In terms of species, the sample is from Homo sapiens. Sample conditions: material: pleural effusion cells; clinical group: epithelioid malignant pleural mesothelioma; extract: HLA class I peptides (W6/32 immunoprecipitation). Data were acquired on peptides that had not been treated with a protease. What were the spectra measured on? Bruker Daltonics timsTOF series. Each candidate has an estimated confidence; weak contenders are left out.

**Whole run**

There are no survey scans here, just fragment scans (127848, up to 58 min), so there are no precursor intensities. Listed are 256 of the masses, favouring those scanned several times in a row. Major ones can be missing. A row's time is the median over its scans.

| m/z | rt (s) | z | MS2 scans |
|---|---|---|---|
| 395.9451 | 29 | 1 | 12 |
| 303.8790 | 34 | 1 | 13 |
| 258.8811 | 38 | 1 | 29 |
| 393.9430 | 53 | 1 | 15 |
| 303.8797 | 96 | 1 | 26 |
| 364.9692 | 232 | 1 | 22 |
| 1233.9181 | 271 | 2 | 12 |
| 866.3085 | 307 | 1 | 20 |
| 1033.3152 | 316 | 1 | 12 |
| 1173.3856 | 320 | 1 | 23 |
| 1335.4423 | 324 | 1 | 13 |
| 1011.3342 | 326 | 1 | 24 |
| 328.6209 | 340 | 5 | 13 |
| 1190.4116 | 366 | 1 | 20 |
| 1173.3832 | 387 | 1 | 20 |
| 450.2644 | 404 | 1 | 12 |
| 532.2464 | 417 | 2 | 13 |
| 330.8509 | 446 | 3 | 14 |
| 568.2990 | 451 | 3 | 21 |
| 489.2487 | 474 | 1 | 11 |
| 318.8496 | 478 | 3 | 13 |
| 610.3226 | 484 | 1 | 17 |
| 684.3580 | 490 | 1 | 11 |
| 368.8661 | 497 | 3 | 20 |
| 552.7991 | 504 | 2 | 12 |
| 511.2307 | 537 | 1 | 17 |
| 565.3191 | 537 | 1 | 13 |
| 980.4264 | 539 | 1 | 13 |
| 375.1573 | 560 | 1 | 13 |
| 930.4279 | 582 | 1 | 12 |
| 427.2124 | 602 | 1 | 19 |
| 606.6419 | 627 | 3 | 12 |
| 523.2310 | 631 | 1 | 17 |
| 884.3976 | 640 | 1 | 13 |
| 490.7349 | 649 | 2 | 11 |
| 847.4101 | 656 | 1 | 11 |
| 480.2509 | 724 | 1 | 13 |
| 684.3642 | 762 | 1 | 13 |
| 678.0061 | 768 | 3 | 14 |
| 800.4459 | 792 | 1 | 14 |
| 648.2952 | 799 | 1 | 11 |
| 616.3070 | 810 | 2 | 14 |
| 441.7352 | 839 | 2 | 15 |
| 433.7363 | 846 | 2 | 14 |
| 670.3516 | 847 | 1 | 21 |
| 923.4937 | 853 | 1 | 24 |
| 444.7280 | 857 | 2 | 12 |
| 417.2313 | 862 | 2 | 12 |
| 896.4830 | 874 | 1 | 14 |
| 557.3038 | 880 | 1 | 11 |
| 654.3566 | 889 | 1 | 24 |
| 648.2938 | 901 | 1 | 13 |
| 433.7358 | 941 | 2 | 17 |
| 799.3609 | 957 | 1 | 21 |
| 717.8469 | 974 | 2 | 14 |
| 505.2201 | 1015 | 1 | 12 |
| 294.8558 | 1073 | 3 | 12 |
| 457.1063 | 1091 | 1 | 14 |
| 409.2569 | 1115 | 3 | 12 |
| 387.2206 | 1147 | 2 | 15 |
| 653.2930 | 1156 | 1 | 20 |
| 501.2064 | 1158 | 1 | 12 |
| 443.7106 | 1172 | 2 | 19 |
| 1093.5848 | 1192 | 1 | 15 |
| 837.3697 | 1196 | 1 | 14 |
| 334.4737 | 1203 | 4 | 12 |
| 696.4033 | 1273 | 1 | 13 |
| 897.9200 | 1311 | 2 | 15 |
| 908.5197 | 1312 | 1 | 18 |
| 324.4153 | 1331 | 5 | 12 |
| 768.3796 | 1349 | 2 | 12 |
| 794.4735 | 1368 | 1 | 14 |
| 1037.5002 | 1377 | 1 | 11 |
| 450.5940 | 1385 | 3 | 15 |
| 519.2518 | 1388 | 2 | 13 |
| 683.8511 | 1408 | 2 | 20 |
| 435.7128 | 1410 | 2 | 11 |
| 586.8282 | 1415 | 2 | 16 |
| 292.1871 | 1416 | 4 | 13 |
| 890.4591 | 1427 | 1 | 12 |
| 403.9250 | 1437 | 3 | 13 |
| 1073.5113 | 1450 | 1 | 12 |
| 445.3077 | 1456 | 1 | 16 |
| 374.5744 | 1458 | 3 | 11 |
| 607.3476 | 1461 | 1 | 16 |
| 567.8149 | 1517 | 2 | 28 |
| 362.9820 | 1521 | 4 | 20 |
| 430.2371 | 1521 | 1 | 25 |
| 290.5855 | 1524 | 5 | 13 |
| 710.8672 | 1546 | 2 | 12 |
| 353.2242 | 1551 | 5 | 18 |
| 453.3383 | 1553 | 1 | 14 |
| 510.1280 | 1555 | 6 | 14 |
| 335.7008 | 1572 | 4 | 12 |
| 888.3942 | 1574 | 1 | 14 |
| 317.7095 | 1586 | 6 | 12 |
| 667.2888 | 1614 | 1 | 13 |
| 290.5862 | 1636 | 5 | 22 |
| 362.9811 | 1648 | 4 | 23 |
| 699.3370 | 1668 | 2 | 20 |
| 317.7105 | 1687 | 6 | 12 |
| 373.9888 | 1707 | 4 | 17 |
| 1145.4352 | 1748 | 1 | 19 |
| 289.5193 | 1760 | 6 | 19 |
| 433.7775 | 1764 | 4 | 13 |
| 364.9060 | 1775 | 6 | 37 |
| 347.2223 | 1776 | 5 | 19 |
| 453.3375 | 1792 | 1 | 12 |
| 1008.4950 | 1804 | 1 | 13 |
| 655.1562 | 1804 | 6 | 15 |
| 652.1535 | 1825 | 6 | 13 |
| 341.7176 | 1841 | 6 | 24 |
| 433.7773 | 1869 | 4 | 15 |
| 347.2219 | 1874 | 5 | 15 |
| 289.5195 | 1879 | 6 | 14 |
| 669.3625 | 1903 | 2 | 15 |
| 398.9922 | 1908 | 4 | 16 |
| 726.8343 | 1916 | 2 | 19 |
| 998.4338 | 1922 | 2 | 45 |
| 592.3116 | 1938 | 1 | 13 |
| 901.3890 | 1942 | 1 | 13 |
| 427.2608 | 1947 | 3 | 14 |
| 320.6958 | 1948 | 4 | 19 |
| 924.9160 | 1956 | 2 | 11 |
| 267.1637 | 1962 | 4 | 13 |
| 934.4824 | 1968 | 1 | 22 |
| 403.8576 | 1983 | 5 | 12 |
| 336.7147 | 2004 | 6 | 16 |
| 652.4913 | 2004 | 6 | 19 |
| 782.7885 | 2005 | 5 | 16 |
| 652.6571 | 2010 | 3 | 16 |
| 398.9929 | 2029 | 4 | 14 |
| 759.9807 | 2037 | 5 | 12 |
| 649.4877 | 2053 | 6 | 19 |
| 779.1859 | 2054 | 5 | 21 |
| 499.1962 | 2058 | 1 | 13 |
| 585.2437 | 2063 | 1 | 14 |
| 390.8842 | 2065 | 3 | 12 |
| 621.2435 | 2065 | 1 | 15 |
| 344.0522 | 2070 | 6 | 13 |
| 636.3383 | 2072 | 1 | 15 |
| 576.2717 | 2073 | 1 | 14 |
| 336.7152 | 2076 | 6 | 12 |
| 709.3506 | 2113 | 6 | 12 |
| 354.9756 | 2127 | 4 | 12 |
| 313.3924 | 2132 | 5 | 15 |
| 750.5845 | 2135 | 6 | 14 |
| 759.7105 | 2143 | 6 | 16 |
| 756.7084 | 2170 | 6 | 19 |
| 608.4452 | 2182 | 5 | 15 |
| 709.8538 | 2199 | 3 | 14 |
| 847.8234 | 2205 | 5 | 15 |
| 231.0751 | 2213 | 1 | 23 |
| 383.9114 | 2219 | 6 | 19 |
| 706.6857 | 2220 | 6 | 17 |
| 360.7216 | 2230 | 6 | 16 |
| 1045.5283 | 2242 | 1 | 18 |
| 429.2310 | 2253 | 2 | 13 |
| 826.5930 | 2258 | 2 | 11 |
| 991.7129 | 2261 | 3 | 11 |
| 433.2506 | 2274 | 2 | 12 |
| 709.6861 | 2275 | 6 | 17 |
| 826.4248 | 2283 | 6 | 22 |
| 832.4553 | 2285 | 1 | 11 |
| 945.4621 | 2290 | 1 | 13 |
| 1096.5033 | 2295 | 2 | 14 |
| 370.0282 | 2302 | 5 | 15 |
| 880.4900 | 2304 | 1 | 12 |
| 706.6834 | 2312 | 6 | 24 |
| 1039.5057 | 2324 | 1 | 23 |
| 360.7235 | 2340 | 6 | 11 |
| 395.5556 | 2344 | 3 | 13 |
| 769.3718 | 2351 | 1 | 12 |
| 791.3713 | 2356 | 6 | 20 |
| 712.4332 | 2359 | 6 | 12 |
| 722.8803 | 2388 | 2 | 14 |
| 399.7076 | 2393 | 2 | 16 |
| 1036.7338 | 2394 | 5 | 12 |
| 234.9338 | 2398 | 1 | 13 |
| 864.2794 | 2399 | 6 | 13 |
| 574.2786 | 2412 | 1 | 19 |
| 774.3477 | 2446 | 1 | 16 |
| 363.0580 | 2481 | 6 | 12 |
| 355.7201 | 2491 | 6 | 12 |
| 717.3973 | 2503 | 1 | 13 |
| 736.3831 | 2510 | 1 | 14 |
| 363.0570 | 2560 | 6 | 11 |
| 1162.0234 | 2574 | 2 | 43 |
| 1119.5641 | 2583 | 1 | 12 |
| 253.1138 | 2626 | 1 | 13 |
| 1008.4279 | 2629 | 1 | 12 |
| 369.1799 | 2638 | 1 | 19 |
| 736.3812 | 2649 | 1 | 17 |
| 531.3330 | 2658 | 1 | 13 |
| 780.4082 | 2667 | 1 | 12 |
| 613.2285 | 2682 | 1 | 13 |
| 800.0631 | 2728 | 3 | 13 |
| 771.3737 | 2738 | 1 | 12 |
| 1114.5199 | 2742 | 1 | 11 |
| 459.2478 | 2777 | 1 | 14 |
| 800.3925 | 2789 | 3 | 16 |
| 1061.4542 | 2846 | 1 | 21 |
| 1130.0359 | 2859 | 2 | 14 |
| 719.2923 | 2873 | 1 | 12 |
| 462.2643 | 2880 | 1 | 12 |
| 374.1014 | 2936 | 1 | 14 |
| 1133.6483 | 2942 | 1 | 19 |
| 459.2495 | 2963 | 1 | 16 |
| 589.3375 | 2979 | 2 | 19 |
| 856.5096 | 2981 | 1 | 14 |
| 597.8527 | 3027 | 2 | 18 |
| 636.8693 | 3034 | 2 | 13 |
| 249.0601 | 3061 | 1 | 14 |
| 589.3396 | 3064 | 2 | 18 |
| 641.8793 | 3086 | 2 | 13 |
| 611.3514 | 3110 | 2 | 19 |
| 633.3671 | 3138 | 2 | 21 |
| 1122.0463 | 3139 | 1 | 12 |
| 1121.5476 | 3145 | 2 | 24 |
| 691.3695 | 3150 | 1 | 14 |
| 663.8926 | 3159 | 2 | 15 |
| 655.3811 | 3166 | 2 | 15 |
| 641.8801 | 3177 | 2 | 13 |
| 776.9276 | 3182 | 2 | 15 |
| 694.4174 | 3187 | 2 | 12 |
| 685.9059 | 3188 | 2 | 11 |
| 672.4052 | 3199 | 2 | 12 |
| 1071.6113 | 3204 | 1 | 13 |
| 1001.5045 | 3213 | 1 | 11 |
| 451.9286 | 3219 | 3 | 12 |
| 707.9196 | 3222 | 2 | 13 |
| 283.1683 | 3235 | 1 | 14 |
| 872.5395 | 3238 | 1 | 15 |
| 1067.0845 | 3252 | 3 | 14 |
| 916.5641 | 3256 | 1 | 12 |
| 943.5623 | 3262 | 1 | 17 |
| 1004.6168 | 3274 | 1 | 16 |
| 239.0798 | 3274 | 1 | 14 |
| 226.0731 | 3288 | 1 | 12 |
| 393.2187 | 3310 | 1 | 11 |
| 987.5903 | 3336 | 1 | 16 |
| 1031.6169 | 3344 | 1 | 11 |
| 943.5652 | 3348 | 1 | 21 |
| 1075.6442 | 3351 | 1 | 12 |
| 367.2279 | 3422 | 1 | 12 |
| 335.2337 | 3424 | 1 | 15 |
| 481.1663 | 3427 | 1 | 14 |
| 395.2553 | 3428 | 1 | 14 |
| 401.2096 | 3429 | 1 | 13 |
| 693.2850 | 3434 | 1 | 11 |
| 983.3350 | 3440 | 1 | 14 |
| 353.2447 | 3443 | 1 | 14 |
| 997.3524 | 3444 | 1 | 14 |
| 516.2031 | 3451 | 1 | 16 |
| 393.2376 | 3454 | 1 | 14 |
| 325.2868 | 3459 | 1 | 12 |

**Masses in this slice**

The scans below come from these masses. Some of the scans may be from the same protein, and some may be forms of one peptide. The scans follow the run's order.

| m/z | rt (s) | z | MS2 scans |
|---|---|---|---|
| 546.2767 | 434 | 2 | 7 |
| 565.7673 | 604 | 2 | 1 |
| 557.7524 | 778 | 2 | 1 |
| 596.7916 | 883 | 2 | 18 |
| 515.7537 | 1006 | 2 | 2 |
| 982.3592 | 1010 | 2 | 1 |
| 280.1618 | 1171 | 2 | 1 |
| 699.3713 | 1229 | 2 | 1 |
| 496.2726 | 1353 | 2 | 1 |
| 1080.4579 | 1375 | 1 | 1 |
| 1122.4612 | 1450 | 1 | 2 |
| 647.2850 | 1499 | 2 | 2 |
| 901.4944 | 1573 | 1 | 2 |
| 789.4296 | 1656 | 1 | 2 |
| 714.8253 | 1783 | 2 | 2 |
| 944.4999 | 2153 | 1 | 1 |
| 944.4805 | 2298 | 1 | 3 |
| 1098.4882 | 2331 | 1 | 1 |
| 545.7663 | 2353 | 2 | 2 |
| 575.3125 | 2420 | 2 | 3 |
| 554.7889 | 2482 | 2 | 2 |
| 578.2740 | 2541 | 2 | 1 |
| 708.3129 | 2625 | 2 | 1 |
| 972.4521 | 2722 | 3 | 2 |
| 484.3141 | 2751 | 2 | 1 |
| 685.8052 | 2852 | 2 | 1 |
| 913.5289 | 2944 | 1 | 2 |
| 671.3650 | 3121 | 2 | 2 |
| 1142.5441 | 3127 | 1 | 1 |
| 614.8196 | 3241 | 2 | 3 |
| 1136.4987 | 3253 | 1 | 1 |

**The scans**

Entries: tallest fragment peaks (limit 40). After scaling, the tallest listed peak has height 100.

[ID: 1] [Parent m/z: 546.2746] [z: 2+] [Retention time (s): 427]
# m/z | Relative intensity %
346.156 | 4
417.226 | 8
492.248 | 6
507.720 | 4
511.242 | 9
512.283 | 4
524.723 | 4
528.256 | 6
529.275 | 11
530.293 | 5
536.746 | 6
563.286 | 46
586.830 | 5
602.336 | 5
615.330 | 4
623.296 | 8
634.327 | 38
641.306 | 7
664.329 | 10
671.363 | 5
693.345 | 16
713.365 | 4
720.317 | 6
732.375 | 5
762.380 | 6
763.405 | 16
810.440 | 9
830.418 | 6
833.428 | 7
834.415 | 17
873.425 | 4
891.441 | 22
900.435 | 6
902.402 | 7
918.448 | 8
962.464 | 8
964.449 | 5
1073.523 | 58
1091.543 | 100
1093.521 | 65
Annotation:
| m/z | ion |
|---|---|
| 563.29 | y5 |
| 634.33 | y6 +A |
| 833.43 | y8 +AK |
| 417.23 | y8(2+) |
| 962.46 | y9 +E |
| 529.28 | b5 |
| 713.37 | b7 +PS |
| 511.24 | b5-H2O |
| 1091.54 | p |
Likeliest peptide: EEAKAPSRGF, highly likely, 85%
Source protein: Vigilin (HDLBP, Q00341)

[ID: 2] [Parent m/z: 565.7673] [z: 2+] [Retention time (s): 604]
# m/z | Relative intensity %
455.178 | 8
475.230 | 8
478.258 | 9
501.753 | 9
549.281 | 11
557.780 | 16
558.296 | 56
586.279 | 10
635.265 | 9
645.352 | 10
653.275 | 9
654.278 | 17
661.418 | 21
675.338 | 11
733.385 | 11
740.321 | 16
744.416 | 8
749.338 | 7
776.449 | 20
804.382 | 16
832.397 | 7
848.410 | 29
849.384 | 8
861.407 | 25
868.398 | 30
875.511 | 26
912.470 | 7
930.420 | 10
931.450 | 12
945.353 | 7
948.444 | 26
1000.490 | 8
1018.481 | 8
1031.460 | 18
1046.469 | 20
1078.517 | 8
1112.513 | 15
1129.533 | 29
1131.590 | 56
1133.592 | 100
Annotation:
| m/z | ion |
|---|---|
| 653.28 | y6 |
| 868.40 | y8 +KS |
| 1031.46 | y9 +Y |
| 478.26 | b4 |
| 733.39 | b7 +PAS |
| 848.41 | b8 +D |
| 475.23 | b9(2+) +T |
| 635.27 | y6-H2O |
| 558.30 | b5-NH3 |
| 931.45 | b9-H2O |
Likeliest peptide: VYKSPASDTY, almost certain, 99%
Source protein: Nascent polypeptide-associated complex subunit alpha (NACA, Q13765) (or a close relative)

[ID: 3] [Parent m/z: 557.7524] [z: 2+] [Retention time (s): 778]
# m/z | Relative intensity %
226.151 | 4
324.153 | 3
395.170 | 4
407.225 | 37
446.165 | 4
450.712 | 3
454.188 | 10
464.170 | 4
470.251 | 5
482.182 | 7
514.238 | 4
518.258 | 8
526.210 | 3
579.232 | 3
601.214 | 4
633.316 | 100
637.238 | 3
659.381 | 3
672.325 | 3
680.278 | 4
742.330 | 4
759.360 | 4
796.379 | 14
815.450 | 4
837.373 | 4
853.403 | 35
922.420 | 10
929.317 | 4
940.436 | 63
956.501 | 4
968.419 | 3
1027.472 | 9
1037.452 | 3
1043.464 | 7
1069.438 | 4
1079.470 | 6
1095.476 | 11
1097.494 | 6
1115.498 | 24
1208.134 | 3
Annotation:
| m/z | ion |
|---|---|
| 407.23 | y3 +PKY |
| 633.32 | y5 +PE |
| 796.38 | y6 +Y |
| 853.40 | y7 +G |
| 940.44 | y8 +S |
| 1027.47 | y9 +S |
| 514.24 | y9(2+) |
| 482.18 | b5 |
| 579.23 | b6 +P |
| 518.26 | y4-H2O |
| 922.42 | y8-H2O |
| 464.17 | b5-H2O |
| 454.19 | a5 |
| 226.15 | int. PK |
| 324.15 | int. PEP |
Likeliest peptide: SSSGYPEPKY, almost certain, 99%
Source protein: E3 ubiquitin-protein ligase Praja-1 (PJA1, Q8NG27)

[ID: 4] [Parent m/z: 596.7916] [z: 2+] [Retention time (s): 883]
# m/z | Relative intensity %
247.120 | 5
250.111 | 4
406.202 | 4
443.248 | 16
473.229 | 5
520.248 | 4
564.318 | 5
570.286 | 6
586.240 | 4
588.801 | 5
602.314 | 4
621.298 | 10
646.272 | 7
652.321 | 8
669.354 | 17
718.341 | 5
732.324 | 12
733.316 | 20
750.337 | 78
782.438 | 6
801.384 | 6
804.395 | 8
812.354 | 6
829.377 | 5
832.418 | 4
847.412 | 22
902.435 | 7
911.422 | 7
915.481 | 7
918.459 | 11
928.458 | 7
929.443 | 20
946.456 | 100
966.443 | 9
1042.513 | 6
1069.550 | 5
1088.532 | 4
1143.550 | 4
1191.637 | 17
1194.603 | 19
Annotation: none made
Likeliest peptide: unknown

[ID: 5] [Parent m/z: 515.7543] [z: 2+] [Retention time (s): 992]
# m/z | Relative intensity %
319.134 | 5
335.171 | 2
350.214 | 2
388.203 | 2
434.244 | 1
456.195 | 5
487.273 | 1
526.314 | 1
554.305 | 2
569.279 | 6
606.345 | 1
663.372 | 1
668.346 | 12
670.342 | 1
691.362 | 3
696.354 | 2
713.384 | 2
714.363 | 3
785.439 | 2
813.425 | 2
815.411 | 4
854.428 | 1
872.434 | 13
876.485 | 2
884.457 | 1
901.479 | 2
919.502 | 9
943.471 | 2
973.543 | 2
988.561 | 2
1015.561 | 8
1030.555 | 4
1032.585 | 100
Annotation:
| m/z | ion |
|---|---|
| 319.13 | y2 +HY |
| 456.20 | y3 +H |
| 569.28 | y4 +I |
| 668.35 | y5 +V |
| 815.41 | y6 +F |
| 872.43 | y7 +G |
| 943.47 | y8 +A |
| 350.21 | int. VIH |
| 388.20 | int. IHH |
| 487.27 | int. VIHH |
Likeliest peptide: SAGFVIHHY, almost certain, 99%
Source protein: Unconventional myosin-If (MYO1F, O00160)

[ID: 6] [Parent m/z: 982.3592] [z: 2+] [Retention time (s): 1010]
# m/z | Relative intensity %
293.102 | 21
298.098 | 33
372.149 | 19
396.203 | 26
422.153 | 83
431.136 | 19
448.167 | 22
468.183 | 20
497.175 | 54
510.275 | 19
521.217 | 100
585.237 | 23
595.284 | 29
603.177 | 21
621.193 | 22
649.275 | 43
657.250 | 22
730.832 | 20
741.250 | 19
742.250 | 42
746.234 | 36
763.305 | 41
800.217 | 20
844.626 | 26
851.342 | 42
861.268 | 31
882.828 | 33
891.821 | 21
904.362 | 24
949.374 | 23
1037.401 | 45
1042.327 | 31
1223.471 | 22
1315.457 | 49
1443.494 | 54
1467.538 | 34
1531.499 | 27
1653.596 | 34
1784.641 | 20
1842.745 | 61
Annotation:
| m/z | ion |
|---|---|
| 497.18 | y4 |
| 741.25 | y6 +DE |
| 1042.33 | y9 +DGE |
| 1315.46 | y12 +DSA |
| 1443.49 | y14 +GA |
| 293.10 | b2 +YE |
| 422.15 | b3 +E |
| 521.22 | b4 +V |
| 649.28 | b6 +GA |
| 851.34 | b8 +DS |
| 1037.40 | b10 +AD |
| 1223.47 | b12 +GE |
| 1467.54 | b14 +DE |
| 1653.60 | b16 +GE |
| 904.36 | b9-H2O |
| 431.14 | int. GEDE |
Likeliest peptide: YEEVGADSADGEDEGEEY, almost certain, 99%
Source protein: Tubulin alpha-1C chain (TUBA1C, Q9BQE3)

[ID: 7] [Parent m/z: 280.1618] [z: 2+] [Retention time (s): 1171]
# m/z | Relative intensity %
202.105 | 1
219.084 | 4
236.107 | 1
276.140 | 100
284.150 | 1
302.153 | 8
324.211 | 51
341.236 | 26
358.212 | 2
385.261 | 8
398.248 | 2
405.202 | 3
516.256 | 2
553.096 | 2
Annotation: none made
Likeliest peptide: unknown

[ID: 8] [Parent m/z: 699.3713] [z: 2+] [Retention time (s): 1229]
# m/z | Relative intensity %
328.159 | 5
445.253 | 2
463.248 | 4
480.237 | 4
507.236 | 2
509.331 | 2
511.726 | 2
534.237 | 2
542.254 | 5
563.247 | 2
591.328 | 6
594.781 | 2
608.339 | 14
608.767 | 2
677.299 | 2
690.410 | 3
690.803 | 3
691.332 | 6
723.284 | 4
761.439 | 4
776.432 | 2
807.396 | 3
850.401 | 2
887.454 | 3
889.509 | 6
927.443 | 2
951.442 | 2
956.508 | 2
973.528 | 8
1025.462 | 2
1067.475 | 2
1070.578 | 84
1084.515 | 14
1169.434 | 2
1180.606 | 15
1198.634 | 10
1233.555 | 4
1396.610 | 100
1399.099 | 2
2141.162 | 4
Annotation:
| m/z | ion |
|---|---|
| 463.25 | y4 |
| 690.41 | y6 +VK |
| 761.44 | y7 +A |
| 973.53 | y9 +PD |
| 1070.58 | y10 +P |
| 1198.63 | y11 +Q |
| 328.16 | b3 +AQQ |
| 807.40 | b8 |
| 956.51 | y9-NH3 |
| 1180.61 | y11-H2O |
| 480.24 | int. PPDAV |
| 608.34 | int. PPDAVK |
Likeliest peptide: AQQPPDAVKPAIY, almost certain, 99%
Source protein: General transcription factor 3C polypeptide 2 (GTF3C2, Q8WUA4)

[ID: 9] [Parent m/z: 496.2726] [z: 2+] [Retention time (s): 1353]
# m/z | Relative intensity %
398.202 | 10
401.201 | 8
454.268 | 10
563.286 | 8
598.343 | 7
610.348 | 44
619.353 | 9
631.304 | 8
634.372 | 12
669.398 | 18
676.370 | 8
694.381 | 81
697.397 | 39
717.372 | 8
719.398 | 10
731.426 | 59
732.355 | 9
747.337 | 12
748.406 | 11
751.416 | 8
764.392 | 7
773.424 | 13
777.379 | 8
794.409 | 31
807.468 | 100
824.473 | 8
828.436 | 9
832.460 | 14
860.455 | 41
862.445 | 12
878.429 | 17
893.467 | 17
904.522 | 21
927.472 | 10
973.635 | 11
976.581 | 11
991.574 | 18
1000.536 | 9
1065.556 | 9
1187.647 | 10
Annotation:
| m/z | ion |
|---|---|
| 694.38 | y6 |
| 807.47 | y7 +I |
| 904.52 | y8 +P |
| 697.40 | b7 |
| 860.46 | b8 +Y |
| 676.37 | y6-H2O |
| 669.40 | a7 |
| 832.46 | a8 |
Likeliest peptide: SPITRAAYL, highly likely, 90%
Source protein: Dermatan-sulfate epimerase (DSE, Q9UL01)

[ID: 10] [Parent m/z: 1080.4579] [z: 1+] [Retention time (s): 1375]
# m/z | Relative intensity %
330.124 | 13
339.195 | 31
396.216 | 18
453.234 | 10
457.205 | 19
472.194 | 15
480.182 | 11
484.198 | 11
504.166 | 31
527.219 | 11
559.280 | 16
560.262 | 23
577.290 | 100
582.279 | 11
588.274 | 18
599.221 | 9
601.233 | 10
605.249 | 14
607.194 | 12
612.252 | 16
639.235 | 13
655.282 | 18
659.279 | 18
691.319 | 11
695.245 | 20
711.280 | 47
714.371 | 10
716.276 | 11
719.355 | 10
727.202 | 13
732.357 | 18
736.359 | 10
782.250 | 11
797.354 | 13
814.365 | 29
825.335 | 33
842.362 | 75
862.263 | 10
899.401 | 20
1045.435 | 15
Annotation:
| m/z | ion |
|---|---|
| 577.29 | y5 |
| 691.32 | y6 +N |
| 504.17 | b4 |
| 601.23 | b5 +P |
| 842.36 | b7 +QL |
| 899.40 | b8 +G |
| 560.26 | y5-NH3 |
| 711.28 | b6-H2O |
| 825.34 | b7-NH3 |
| 814.37 | a7 |
| 339.20 | int. PQL |
| 396.22 | int. PQLG |
| 453.23 | int. NPQL |
Likeliest peptide: EEMNPQLGY, almost certain, 99%
Source protein: E3 ubiquitin-protein ligase UBR3 (UBR3, Q6ZT12)

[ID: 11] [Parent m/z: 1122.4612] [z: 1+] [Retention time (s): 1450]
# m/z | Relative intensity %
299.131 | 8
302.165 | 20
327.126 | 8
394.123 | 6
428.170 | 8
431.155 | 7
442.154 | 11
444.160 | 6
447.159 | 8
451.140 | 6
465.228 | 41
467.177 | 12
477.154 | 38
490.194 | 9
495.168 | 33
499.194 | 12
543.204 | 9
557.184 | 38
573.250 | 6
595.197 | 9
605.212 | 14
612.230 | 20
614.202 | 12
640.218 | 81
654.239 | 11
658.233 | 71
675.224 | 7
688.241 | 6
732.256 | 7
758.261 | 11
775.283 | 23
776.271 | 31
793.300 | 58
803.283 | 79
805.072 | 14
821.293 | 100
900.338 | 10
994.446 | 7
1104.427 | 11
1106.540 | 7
Annotation:
| m/z | ion |
|---|---|
| 302.17 | y3 +PSV |
| 465.23 | y4 +Y |
| 327.13 | b2 +YY |
| 442.15 | b3 +D |
| 557.18 | b4 +D |
| 658.23 | b5 +T |
| 821.29 | b6 +Y |
| 640.22 | b5-H2O |
| 803.28 | b6-H2O |
| 900.34 | b7-H2O |
| 299.13 | a2 |
| 793.30 | a6 |
| 1104.43 | p-H2O |
| 394.12 | int. YDD |
| 495.17 | int. YDDT |
Likeliest peptide: YYDDTYPSV, almost certain, 99%
Source protein: Coatomer subunit zeta-1 (COPZ1, P61923)

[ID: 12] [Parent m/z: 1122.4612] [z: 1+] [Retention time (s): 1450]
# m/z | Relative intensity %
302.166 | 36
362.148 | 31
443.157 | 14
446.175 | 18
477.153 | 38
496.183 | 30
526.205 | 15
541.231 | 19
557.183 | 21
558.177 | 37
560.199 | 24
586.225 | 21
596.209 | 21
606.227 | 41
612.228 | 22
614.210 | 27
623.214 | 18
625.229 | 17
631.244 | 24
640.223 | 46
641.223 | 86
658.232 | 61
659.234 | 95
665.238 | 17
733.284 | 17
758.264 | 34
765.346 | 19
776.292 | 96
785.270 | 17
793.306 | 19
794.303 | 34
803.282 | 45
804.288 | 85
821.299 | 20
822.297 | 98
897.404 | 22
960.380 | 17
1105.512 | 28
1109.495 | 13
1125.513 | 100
Same precursor as scan 11 and at about the same time. Recurring here: scan 11's b4, b5, b6 and y3.
Annotation:
| m/z | ion |
|---|---|
| 302.17 | y3 +PSV |
| 557.18 | b4 |
| 658.23 | b5 +T |
| 821.30 | b6 +Y |
| 640.22 | b5-H2O |
| 803.28 | b6-H2O |
| 793.31 | a6 |
Likeliest peptide: YYDDTYPSV, highly likely, 90%
Source protein: Coatomer subunit zeta-1 (COPZ1, P61923)

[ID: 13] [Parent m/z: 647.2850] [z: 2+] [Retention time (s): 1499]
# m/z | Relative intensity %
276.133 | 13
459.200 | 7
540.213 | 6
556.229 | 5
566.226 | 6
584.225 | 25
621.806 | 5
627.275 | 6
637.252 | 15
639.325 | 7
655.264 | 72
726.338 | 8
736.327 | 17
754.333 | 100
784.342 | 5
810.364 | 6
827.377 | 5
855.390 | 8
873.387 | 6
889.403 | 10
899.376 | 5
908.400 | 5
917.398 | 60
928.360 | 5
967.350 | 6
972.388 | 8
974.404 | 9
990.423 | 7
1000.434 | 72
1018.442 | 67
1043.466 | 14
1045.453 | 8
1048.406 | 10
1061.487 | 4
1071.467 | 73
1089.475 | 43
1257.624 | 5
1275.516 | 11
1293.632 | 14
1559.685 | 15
Annotation:
| m/z | ion |
|---|---|
| 276.13 | y2 +AW |
| 584.23 | b5 |
| 655.26 | b6 +A |
| 754.33 | b7 +V |
| 917.40 | b8 +Y |
| 459.20 | b8(2+) |
| 1018.44 | b9 +T |
| 1089.48 | b10 +A |
| 566.23 | b5-H2O |
| 637.25 | b6-H2O |
| 736.33 | b7-H2O |
| 899.38 | b8-H2O |
| 1000.43 | b9-H2O |
| 1071.47 | b10-H2O |
| 556.23 | a5 |
| 627.28 | a6 |
| 726.34 | a7 |
| 889.40 | a8 |
| 1061.49 | a10 |
Likeliest peptide: SEEHTAVYTAW, almost certain, 99%
Source protein: WD repeat-containing protein 81 (WDR81, Q562E7)

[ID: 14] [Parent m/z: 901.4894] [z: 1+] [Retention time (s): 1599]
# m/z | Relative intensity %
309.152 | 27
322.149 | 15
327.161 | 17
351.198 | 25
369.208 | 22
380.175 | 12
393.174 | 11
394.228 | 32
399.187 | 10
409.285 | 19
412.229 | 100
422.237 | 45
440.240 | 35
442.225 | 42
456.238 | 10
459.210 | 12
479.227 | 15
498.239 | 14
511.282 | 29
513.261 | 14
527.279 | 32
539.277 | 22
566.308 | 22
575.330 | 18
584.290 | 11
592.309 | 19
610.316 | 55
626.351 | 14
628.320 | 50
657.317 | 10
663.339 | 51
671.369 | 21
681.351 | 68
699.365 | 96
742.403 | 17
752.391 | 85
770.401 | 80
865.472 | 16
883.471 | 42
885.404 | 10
Annotation:
| m/z | ion |
|---|---|
| 575.33 | y6 |
| 327.16 | b4 |
| 440.24 | b5 +I |
| 527.28 | b6 +S |
| 628.32 | b7 +T |
| 699.37 | b8 +A |
| 770.40 | b9 +A |
| 422.24 | b5-H2O |
| 610.32 | b7-H2O |
| 681.35 | b8-H2O |
| 752.39 | b9-H2O |
| 671.37 | a8 |
| 742.40 | a9 |
| 883.47 | p-H2O |
| 369.21 | int. PASI |
| 456.24 | int. PASIS |
Likeliest peptide: APASISTAAL, almost certain, 99%
Source protein: Zinc finger protein 438 (ZNF438, Q7Z4V0)

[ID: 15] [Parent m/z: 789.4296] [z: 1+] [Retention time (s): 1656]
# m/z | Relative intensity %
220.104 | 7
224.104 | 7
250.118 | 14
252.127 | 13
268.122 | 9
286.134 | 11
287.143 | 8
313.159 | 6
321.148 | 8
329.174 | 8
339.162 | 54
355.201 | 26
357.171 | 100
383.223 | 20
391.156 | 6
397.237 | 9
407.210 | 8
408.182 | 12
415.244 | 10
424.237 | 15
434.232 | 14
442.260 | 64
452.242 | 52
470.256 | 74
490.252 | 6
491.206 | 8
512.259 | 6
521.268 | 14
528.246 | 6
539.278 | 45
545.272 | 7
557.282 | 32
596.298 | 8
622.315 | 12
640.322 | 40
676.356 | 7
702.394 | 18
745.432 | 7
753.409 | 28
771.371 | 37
Annotation:
| m/z | ion |
|---|---|
| 702.39 | y7 |
| 286.13 | b3 +SPT |
| 357.17 | b4 +A |
| 470.26 | b5 +L |
| 557.28 | b6 +S |
| 415.24 | y4-H2O |
| 339.16 | b4-H2O |
| 452.24 | b5-H2O |
| 539.28 | b6-H2O |
| 640.32 | b7-H2O |
| 329.17 | a4 |
| 442.26 | a5 |
| 383.22 | int. PTAL |
Likeliest peptide: SPTALSTL, more likely than not, 80%; else PSTALSTI, less likely, 15%
More than one peptide fits the precursor and some of the fragments.
Source protein: Rho guanine nucleotide exchange factor 5 (ARHGEF5, Q12774), if the peptide is right

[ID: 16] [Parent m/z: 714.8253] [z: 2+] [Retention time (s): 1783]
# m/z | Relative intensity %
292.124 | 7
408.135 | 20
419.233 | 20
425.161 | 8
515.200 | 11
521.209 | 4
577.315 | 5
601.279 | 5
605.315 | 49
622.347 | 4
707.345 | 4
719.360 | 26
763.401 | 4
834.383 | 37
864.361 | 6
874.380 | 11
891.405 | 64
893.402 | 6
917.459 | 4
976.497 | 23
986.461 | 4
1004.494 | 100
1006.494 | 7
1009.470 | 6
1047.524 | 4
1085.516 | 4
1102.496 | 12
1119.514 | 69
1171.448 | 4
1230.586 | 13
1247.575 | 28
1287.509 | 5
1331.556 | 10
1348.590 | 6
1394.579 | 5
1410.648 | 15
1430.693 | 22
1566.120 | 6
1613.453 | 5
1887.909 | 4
Annotation:
| m/z | ion |
|---|---|
| 425.16 | y3 +DQY |
| 419.23 | b3 +RVY |
| 605.32 | b4 +W |
| 719.36 | b5 +N |
| 834.38 | b6 +D |
| 891.41 | b7 +G |
| 1004.49 | b8 +L |
| 1119.51 | b9 +D |
| 1247.58 | b10 +Q |
| 292.12 | y2-H2O |
| 408.14 | y3-NH3 |
| 874.38 | b7-NH3 |
| 986.46 | b8-H2O |
| 1102.50 | b9-NH3 |
| 577.32 | a4 |
| 976.50 | a8 |
Likeliest peptide: RVYWNDGLDQY, almost certain, 99%
Source protein: Bifunctional 3'-phosphoadenosine 5'-phosphosulfate synthase 1 (PAPSS1, O43252)

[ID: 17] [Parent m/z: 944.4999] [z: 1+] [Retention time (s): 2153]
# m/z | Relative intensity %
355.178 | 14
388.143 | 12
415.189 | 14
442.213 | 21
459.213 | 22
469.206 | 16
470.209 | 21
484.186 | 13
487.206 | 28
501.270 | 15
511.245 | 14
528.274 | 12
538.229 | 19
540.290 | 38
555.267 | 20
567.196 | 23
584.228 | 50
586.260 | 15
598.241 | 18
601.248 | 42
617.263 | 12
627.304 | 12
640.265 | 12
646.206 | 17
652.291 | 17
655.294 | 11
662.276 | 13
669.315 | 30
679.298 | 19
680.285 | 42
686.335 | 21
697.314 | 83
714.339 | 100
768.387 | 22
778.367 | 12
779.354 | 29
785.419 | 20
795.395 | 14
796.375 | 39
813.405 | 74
Annotation:
| m/z | ion |
|---|---|
| 388.14 | b4 |
| 487.21 | b5 +V |
| 601.25 | b6 +N |
| 714.34 | b7 +L |
| 813.41 | b8 +V |
| 469.21 | b5-H2O |
| 584.23 | b6-NH3 |
| 697.31 | b7-NH3 |
| 795.40 | b8-H2O |
| 796.38 | b8-NH3 |
| 459.21 | a5 |
| 686.34 | a7 |
| 785.42 | a8 |
| 415.19 | int. SNVN |
Likeliest peptide: GESNVNLVI, almost certain, 99%
Source protein: Adhesion G-protein coupled receptor D1 (ADGRD1, Q6QNK2)

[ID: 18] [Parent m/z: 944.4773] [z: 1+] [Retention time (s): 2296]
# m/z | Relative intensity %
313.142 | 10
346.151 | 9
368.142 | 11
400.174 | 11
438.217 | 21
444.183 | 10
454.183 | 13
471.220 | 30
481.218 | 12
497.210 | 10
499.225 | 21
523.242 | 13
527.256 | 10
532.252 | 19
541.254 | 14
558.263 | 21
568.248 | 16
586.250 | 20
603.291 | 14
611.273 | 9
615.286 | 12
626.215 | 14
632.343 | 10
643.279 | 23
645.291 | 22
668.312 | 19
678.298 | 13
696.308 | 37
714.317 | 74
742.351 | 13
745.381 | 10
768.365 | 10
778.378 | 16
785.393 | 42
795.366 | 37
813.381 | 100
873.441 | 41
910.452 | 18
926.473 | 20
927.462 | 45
Annotation:
| m/z | ion |
|---|---|
| 632.34 | y5 |
| 873.44 | y8 +PGS |
| 313.14 | b4 |
| 499.23 | b5 +W |
| 586.25 | b6 +S |
| 714.32 | b7 +Q |
| 813.38 | b8 +V |
| 481.22 | b5-H2O |
| 568.25 | b6-H2O |
| 696.31 | b7-H2O |
| 795.37 | b8-H2O |
| 558.26 | a6 |
| 785.39 | a8 |
| 926.47 | p-H2O |
| 927.46 | p-NH3 |
| 643.28 | int. PGSWSQ |
Likeliest peptide: APGSWSQVL, almost certain, 99%
Source protein: tRNA (cytidine(32)/guanosine(34)-2'-O)-methyltransferase (FTSJ1, Q9UET6)

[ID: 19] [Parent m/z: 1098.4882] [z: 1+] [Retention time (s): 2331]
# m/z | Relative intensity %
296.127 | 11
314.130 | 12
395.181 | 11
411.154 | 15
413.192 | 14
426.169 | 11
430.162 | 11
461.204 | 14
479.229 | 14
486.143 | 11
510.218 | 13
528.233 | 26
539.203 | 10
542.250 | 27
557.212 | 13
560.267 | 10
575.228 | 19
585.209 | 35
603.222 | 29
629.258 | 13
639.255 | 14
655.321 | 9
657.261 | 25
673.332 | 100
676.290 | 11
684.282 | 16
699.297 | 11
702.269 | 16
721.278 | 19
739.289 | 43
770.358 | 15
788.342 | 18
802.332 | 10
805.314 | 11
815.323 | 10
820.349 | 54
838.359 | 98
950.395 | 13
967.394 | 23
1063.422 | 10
Annotation:
| m/z | ion |
|---|---|
| 673.33 | y6 |
| 788.34 | y7 +D |
| 426.17 | b3 +FYD |
| 739.29 | b6 +PDT |
| 838.36 | b7 +V |
| 967.39 | b8 +E |
| 655.32 | y6-H2O |
| 770.36 | y7-H2O |
| 721.28 | b6-H2O |
| 820.35 | b7-H2O |
| 296.13 | int. PDT-H2O |
| 314.13 | int. PDT |
Likeliest peptide: FYDPDTVEL, almost certain, 99%
Source protein: Probable C-mannosyltransferase DPY19L4 (DPY19L4, Q7Z388) (or a close relative)

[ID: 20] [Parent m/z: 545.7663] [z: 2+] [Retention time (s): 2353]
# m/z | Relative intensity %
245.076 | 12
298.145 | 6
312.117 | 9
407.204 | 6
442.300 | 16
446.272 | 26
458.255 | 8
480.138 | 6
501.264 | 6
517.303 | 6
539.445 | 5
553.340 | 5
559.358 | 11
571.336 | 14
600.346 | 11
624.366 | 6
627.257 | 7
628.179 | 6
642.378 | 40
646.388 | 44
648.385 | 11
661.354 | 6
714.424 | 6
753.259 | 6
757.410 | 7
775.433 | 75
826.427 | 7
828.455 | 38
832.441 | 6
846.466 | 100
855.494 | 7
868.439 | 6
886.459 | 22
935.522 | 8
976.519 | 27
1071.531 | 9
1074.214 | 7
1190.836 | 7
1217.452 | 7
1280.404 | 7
Annotation:
| m/z | ion |
|---|---|
| 446.27 | y3 +KLW |
| 559.36 | y4 +L |
| 646.39 | y5 +S |
| 775.43 | y6 +E |
| 846.47 | y7 +A |
| 245.08 | b2 +DE |
| 886.46 | b8 |
| 757.41 | y6-H2O |
| 828.46 | y7-H2O |
| 627.26 | b6-H2O |
| 868.44 | b8-H2O |
| 442.30 | int. SLKL |
| 458.26 | int. ESLK |
Likeliest peptide: DEAESLKLW, almost certain, 99%
Source protein: Protein phosphatase 1 regulatory subunit 15B (PPP1R15B, Q5SWA1)

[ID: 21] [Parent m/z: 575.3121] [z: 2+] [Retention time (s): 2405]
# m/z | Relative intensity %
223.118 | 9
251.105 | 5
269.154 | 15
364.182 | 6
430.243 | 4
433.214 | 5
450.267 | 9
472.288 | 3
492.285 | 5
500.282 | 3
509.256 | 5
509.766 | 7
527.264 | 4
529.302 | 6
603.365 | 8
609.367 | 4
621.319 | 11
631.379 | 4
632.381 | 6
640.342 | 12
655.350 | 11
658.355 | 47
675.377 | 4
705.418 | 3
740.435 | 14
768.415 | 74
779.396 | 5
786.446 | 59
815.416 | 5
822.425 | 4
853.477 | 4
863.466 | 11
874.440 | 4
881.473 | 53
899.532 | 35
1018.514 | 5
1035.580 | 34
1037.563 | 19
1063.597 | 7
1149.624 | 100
Annotation:
| m/z | ion |
|---|---|
| 269.15 | y2 +HI |
| 529.30 | y4 +FI |
| 658.36 | y5 +E |
| 786.45 | y6 +K |
| 899.53 | y7 +L |
| 450.27 | y7(2+) |
| 251.11 | b2 +SY |
| 364.18 | b3 +L |
| 492.29 | b4 +K |
| 621.32 | b5 +E |
| 768.42 | b6 +F |
| 881.47 | b7 +I |
| 1018.51 | b8 +H |
| 509.77 | b8(2+) |
| 640.34 | y5-H2O |
| 863.47 | b7-H2O |
| 853.48 | a7 |
| 1149.62 | p |
| 527.26 | int. EFIH |
Likeliest peptide: SYLKEFIHI, almost certain, 99%
Source protein: Actin-related protein 10 (ACTR10, Q9NZ32)

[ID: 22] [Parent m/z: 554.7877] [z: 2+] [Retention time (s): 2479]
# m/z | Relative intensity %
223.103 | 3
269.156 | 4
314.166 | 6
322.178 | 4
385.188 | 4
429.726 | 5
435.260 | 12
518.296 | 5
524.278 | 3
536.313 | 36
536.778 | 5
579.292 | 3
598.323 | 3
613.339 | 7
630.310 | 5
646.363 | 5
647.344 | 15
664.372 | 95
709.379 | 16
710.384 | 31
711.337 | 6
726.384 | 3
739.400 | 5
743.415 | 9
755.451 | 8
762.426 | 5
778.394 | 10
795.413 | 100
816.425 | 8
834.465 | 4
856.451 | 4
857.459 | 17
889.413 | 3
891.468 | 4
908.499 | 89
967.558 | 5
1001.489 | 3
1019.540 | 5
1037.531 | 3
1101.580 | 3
Annotation:
| m/z | ion |
|---|---|
| 322.18 | y2 +RF |
| 435.26 | y3 +L |
| 536.31 | y4 +T |
| 664.37 | y5 +Q |
| 795.41 | y6 +M |
| 908.50 | y7 +L |
| 1037.53 | y8 +E |
| 314.17 | b3 +AEL |
| 518.30 | y4-H2O |
| 646.36 | y5-H2O |
| 647.34 | y5-NH3 |
| 778.39 | y6-NH3 |
| 891.47 | y7-NH3 |
| 1019.54 | y8-H2O |
Likeliest peptide: AELMQTLRF, almost certain, 99%
Source protein: Small ribosomal subunit protein mS33 (MRPS33, Q9Y291)

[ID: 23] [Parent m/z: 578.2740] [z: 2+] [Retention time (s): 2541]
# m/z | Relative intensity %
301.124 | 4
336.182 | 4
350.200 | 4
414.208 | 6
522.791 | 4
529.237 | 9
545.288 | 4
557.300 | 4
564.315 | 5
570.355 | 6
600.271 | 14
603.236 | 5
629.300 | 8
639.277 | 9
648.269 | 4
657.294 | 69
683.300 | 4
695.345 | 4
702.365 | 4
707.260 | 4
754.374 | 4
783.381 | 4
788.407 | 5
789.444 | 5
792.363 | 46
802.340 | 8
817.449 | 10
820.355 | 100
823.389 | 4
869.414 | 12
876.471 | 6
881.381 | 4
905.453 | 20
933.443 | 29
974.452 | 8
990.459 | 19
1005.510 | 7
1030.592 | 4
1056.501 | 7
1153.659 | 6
Annotation:
| m/z | ion |
|---|---|
| 301.12 | b2 +HY |
| 414.21 | b3 +I |
| 529.24 | b4 +D |
| 600.27 | b5 +A |
| 657.29 | b6 +G |
| 820.36 | b7 +Y |
| 933.44 | b8 +L |
| 990.46 | b9 +G |
| 639.28 | b6-H2O |
| 802.34 | b7-H2O |
| 629.30 | a6 |
| 792.36 | a7 |
| 905.45 | a8 |
Likeliest peptide: HYIDAGYLGF, almost certain, 99%
Source protein: General transcription factor 3C polypeptide 2 (GTF3C2, Q8WUA4)

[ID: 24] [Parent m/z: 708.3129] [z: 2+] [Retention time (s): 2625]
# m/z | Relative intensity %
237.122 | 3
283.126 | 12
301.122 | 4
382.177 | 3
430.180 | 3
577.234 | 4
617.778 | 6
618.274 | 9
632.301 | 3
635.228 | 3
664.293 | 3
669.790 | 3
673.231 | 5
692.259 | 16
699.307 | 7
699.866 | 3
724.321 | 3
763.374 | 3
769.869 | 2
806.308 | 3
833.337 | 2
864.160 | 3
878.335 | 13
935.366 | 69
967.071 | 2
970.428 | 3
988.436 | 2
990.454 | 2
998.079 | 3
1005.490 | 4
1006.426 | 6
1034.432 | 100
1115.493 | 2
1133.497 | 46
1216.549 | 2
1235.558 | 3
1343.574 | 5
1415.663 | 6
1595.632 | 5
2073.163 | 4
Annotation:
| m/z | ion |
|---|---|
| 283.13 | y2 +TY |
| 1115.49 | y9 |
| 301.12 | b2 +HY |
| 577.23 | b4 +FE |
| 692.26 | b5 +D |
| 878.34 | b6 +W |
| 935.37 | b7 +G |
| 1034.43 | b8 +V |
| 1133.50 | b9 +V |
| 617.78 | b10(2+) +T |
| 430.18 | b3-H2O |
| 1216.55 | b10-H2O |
| 1006.43 | a8 |
| 699.31 | p-H2O(2+) |
Likeliest peptide: HYFEDWGVVTY, almost certain, 99%
Source protein: Dermatan-sulfate epimerase (DSE, Q9UL01)

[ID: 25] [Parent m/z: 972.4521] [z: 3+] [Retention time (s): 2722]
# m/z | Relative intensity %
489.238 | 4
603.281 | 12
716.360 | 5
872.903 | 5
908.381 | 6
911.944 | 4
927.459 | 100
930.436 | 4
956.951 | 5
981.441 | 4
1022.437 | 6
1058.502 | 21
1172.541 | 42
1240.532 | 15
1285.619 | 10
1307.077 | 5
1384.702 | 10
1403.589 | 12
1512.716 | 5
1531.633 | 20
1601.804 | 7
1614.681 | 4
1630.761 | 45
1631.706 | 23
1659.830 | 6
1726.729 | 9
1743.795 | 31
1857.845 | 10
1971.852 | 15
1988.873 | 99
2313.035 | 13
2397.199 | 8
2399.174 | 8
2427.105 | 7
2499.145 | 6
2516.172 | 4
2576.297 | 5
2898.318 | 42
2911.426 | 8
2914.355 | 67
Annotation:
| m/z | ion |
|---|---|
| 489.24 | y4 |
| 603.28 | y5 +N |
| 716.36 | y6 +L |
| 927.46 | y8 +PN |
| 1058.50 | y9 +M |
| 1172.54 | y10 +N |
| 1285.62 | y11 +L |
| 1384.70 | y12 +V |
| 911.94 | y15(2+) +FYQ |
| 908.38 | b8 |
| 1022.44 | b9 +N |
| 1240.53 | b11 +AF |
| 1403.59 | b12 +Y |
| 1531.63 | b13 +Q |
| 1743.80 | b15 +VL |
| 1857.85 | b16 +N |
| 1988.87 | b17 +M |
| 2313.04 | b20 +PNL |
| 2427.11 | b21 +N |
| 1307.08 | b23(2+) +AD |
| 1971.85 | b17-NH3 |
Likeliest peptide: AQHDEAQQNAFYQVLNMPNLNADQR, highly likely, 90%

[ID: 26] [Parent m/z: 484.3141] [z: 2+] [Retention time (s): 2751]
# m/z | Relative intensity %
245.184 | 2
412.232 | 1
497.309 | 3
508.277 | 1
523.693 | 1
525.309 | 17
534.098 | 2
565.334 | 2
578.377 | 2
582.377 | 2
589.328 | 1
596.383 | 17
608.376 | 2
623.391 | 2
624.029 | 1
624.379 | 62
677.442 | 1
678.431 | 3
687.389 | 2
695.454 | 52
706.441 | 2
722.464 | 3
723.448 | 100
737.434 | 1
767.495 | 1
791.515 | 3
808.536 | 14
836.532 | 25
Annotation:
| m/z | ion |
|---|---|
| 245.18 | y2 +LL |
| 412.23 | b4 |
| 525.31 | b5 +L |
| 624.38 | b6 +V |
| 723.45 | b7 +V |
| 836.53 | b8 +L |
| 497.31 | a5 |
| 596.38 | a6 |
| 695.45 | a7 |
| 808.54 | a8 |
Likeliest peptide: RPTGLVVLL, almost certain, 99%
Source protein: E3 ubiquitin-protein ligase UBR3 (UBR3, Q6ZT12)

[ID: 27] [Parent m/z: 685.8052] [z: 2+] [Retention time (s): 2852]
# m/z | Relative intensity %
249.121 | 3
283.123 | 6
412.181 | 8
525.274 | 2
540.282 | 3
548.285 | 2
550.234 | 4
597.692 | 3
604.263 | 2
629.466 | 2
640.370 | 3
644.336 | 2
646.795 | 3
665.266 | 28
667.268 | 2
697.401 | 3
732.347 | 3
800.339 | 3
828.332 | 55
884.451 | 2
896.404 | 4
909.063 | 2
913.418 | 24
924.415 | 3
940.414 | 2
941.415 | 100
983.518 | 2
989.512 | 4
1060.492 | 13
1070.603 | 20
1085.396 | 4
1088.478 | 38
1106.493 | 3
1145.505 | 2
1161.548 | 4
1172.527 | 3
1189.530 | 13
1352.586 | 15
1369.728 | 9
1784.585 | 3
Annotation:
| m/z | ion |
|---|---|
| 283.12 | y2 +TY |
| 550.23 | b4 |
| 665.27 | b5 +D |
| 828.33 | b6 +Y |
| 941.42 | b7 +I |
| 1088.48 | b8 +F |
| 1189.53 | b9 +T |
| 412.18 | y3-H2O |
| 525.27 | y4-H2O |
| 1172.53 | b9-NH3 |
| 800.34 | a6 |
| 913.42 | a7 |
| 1060.49 | a8 |
| 249.12 | int. FT |
Likeliest peptide: RFMDDYIFTY, almost certain, 99%
Source protein: Unconventional myosin-If (MYO1F, O00160)

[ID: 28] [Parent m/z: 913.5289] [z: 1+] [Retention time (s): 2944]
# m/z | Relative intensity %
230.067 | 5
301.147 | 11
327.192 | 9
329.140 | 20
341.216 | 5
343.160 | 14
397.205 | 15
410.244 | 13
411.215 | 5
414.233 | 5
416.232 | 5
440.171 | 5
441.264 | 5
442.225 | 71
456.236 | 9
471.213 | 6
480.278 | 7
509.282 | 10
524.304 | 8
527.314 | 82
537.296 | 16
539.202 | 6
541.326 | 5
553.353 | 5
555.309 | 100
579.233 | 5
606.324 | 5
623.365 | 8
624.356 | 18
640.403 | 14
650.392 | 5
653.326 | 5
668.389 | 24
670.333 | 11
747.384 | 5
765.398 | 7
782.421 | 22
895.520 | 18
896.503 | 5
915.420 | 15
Annotation:
| m/z | ion |
|---|---|
| 456.24 | b5 |
| 555.31 | b6 +V |
| 668.39 | b7 +I |
| 782.42 | b8 +N |
| 341.22 | y3-H2O |
| 441.26 | y4-NH3 |
| 670.33 | y7-NH3 |
| 537.30 | b6-H2O |
| 650.39 | b7-H2O |
| 765.40 | b8-NH3 |
| 527.31 | a6 |
| 640.40 | a7 |
| 895.52 | p-H2O |
| 896.50 | p-NH3 |
| 329.14 | int. DGGV |
| 343.16 | int. LDGG |
Likeliest peptide: LLDGGVINL, highly likely, 95%
Source protein: Bifunctional 3'-phosphoadenosine 5'-phosphosulfate synthase 1 (PAPSS1, O43252)

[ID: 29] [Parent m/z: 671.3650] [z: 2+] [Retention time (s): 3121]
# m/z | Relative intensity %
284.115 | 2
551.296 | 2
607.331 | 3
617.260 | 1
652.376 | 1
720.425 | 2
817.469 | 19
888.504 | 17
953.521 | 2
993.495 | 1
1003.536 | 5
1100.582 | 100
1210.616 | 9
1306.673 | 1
Annotation:
| m/z | ion |
|---|---|
| 607.33 | y4 |
| 720.43 | y5 +L |
| 817.47 | y6 +P |
| 888.50 | y7 +A |
| 1003.54 | y8 +D |
| 1100.58 | y9 +P |
Likeliest peptide: LQPDAPLWVRF, almost certain, 99%
Source protein: WD repeat-containing protein 81 (WDR81, Q562E7)

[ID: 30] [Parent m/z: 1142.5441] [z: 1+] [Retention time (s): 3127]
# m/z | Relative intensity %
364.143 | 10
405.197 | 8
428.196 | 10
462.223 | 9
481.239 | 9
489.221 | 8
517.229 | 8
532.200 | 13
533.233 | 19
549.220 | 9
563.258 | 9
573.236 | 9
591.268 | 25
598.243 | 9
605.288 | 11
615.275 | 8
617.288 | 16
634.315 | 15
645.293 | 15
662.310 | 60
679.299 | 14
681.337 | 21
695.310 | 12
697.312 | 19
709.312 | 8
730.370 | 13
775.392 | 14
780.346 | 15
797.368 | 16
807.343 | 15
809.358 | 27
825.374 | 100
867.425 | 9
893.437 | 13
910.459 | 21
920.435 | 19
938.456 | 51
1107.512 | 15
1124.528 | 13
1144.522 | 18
Annotation:
| m/z | ion |
|---|---|
| 481.24 | y3 +YLW |
| 681.34 | y5 +EA |
| 809.36 | y6 +Q |
| 462.22 | b4 |
| 591.27 | b5 +E |
| 662.31 | b6 +A |
| 825.37 | b7 +Y |
| 938.46 | b8 +L |
| 645.29 | b6-NH3 |
| 807.34 | b7-H2O |
| 920.44 | b8-H2O |
| 634.32 | a6 |
| 797.37 | a7 |
| 910.46 | a8 |
| 1124.53 | p-H2O |
| 364.14 | int. EAY |
Likeliest peptide: GYLQEAYLW, almost certain, 99%
Source protein: Dermatan-sulfate epimerase (DSE, Q9UL01)

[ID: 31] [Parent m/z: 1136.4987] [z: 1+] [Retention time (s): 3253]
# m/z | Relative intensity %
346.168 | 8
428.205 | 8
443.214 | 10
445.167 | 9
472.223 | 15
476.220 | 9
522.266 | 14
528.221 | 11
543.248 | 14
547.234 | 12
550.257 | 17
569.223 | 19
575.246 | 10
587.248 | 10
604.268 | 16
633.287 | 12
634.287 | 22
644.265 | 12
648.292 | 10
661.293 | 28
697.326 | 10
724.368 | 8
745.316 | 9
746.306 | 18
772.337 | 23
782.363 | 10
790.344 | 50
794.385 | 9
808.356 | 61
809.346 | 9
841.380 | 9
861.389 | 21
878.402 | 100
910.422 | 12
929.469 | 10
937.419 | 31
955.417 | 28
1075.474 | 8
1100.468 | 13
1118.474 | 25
Annotation:
| m/z | ion |
|---|---|
| 476.22 | y3 +FFY |
| 634.29 | y5 +TG |
| 878.40 | y7 +PF |
| 604.27 | b6 |
| 661.29 | b7 +G |
| 808.36 | b8 +F |
| 955.42 | b9 +F |
| 587.25 | b6-NH3 |
| 644.27 | b7-NH3 |
| 790.34 | b8-H2O |
| 937.42 | b9-H2O |
| 633.29 | a7 |
| 1118.47 | p-H2O |
| 346.17 | int. PFT |
| 550.26 | int. PFTGF |
| 697.33 | int. PFTGFF |
| 809.35 | b8 isotope |
Likeliest peptide: GSNPFTGFFY, almost certain, 99%
Source protein: Rab3 GTPase-activating protein non-catalytic subunit (RAB3GAP2, Q9H2M9)

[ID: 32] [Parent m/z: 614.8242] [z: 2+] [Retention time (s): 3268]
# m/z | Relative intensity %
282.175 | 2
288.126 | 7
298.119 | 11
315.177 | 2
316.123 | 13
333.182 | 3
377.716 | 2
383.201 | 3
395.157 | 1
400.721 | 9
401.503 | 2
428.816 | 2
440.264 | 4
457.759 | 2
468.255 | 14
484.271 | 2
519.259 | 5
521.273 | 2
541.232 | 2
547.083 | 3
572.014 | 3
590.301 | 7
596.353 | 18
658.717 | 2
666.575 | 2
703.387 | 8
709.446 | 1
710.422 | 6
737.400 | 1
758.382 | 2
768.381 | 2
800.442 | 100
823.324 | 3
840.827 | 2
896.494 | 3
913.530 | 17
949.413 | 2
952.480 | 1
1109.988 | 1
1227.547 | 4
Annotation:
| m/z | ion |
|---|---|
| 333.18 | y2 +KW |
| 519.26 | y3 +W |
| 590.30 | y4 +A |
| 703.39 | y5 +L |
| 800.44 | y6 +P |
| 400.72 | y6(2+) |
| 913.53 | y7 +I |
| 316.12 | b2 +EW |
| 896.49 | b7 |
| 315.18 | y2-H2O |
| 298.12 | b2-H2O |
| 288.13 | a2 |
| 282.18 | int. PLA |
| 468.26 | int. PLAW |
| 596.35 | int. PLAWK |
Likeliest peptide: EWIPLAWKW, almost certain, 99%
Source protein: General transcription factor 3C polypeptide 2 (GTF3C2, Q8WUA4)

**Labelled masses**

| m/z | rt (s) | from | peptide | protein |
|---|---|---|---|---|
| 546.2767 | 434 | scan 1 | EEAKAPSRGF | HDLBP |
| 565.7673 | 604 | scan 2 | VYKSPASDTY | NACA (or a close relative) |
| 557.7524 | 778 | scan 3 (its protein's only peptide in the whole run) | SSSGYPEPKY | PJA1 (rests on one peptide) |
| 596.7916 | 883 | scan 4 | no label | - |
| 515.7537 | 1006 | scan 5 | SAGFVIHHY | MYO1F |
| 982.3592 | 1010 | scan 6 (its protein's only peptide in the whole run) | YEEVGADSADGEDEGEEY | TUBA1C (rests on one peptide) |
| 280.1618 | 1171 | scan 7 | no label | - |
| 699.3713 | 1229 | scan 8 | AQQPPDAVKPAIY | GTF3C2 |
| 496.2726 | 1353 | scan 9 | SPITRAAYL | DSE |
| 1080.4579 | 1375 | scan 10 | EEMNPQLGY | UBR3 |
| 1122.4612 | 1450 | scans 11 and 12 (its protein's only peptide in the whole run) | YYDDTYPSV | COPZ1 (rests on one peptide) |
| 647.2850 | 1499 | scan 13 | SEEHTAVYTAW | WDR81 |
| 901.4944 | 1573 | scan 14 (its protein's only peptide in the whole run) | APASISTAAL | ZNF438 (rests on one peptide) |
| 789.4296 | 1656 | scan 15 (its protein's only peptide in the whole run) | SPTALSTL (uncertain) | ARHGEF5, if the peptide is right (rests on one peptide) |
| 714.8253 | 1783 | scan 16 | RVYWNDGLDQY | PAPSS1 |
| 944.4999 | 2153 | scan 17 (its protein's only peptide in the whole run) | GESNVNLVI | ADGRD1 (rests on one peptide) |
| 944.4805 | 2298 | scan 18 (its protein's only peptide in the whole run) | APGSWSQVL | FTSJ1 (rests on one peptide) |
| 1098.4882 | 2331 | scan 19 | FYDPDTVEL | DPY19L4 (or a close relative) |
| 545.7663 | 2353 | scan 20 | DEAESLKLW | PPP1R15B |
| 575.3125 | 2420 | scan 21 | SYLKEFIHI | ACTR10 |
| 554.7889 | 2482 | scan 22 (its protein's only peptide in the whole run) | AELMQTLRF | MRPS33 (rests on one peptide) |
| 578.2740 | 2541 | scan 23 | HYIDAGYLGF | GTF3C2 |
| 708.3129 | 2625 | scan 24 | HYFEDWGVVTY | DSE |
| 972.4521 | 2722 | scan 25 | AQHDEAQQNAFYQVLNMPNLNADQR | - |
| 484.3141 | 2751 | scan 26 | RPTGLVVLL | UBR3 |
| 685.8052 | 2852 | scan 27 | RFMDDYIFTY | MYO1F |
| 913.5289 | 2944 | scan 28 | LLDGGVINL | PAPSS1 |
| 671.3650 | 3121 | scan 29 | LQPDAPLWVRF | WDR81 |
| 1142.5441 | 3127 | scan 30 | GYLQEAYLW | DSE |
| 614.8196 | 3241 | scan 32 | EWIPLAWKW | GTF3C2 |
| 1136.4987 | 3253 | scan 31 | GSNPFTGFFY | RAB3GAP2 |

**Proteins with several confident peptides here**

- Scans 5 and 27: 2 peptides of Unconventional myosin-If (MYO1F, O00160). These scans cover residues 40-49 and 497-505 of its 1098 residues.
- Scans 8, 23 and 32: 3 peptides of General transcription factor 3C polypeptide 2 (GTF3C2, Q8WUA4). These scans cover residues 329-337, 521-533 and 687-696 of its 911 residues.
- Scans 9, 24 and 30: 3 peptides of Dermatan-sulfate epimerase (DSE, Q9UL01). These scans cover residues 224-232, 392-402 and 655-663 of its 958 residues.
- Scans 10 and 26: 2 peptides of E3 ubiquitin-protein ligase UBR3 (UBR3, Q6ZT12). These scans cover residues 1249-1257 and 1514-1522 of its 1888 residues.
- Scans 13 and 29: 2 peptides of WD repeat-containing protein 81 (WDR81, Q562E7). These scans cover residues 790-800 and 933-943 of its 1941 residues.
- Scans 16 and 28: 2 peptides of Bifunctional 3'-phosphoadenosine 5'-phosphosulfate synthase 1 (PAPSS1, O43252). These scans cover residues 296-304 and 386-396 of its 624 residues.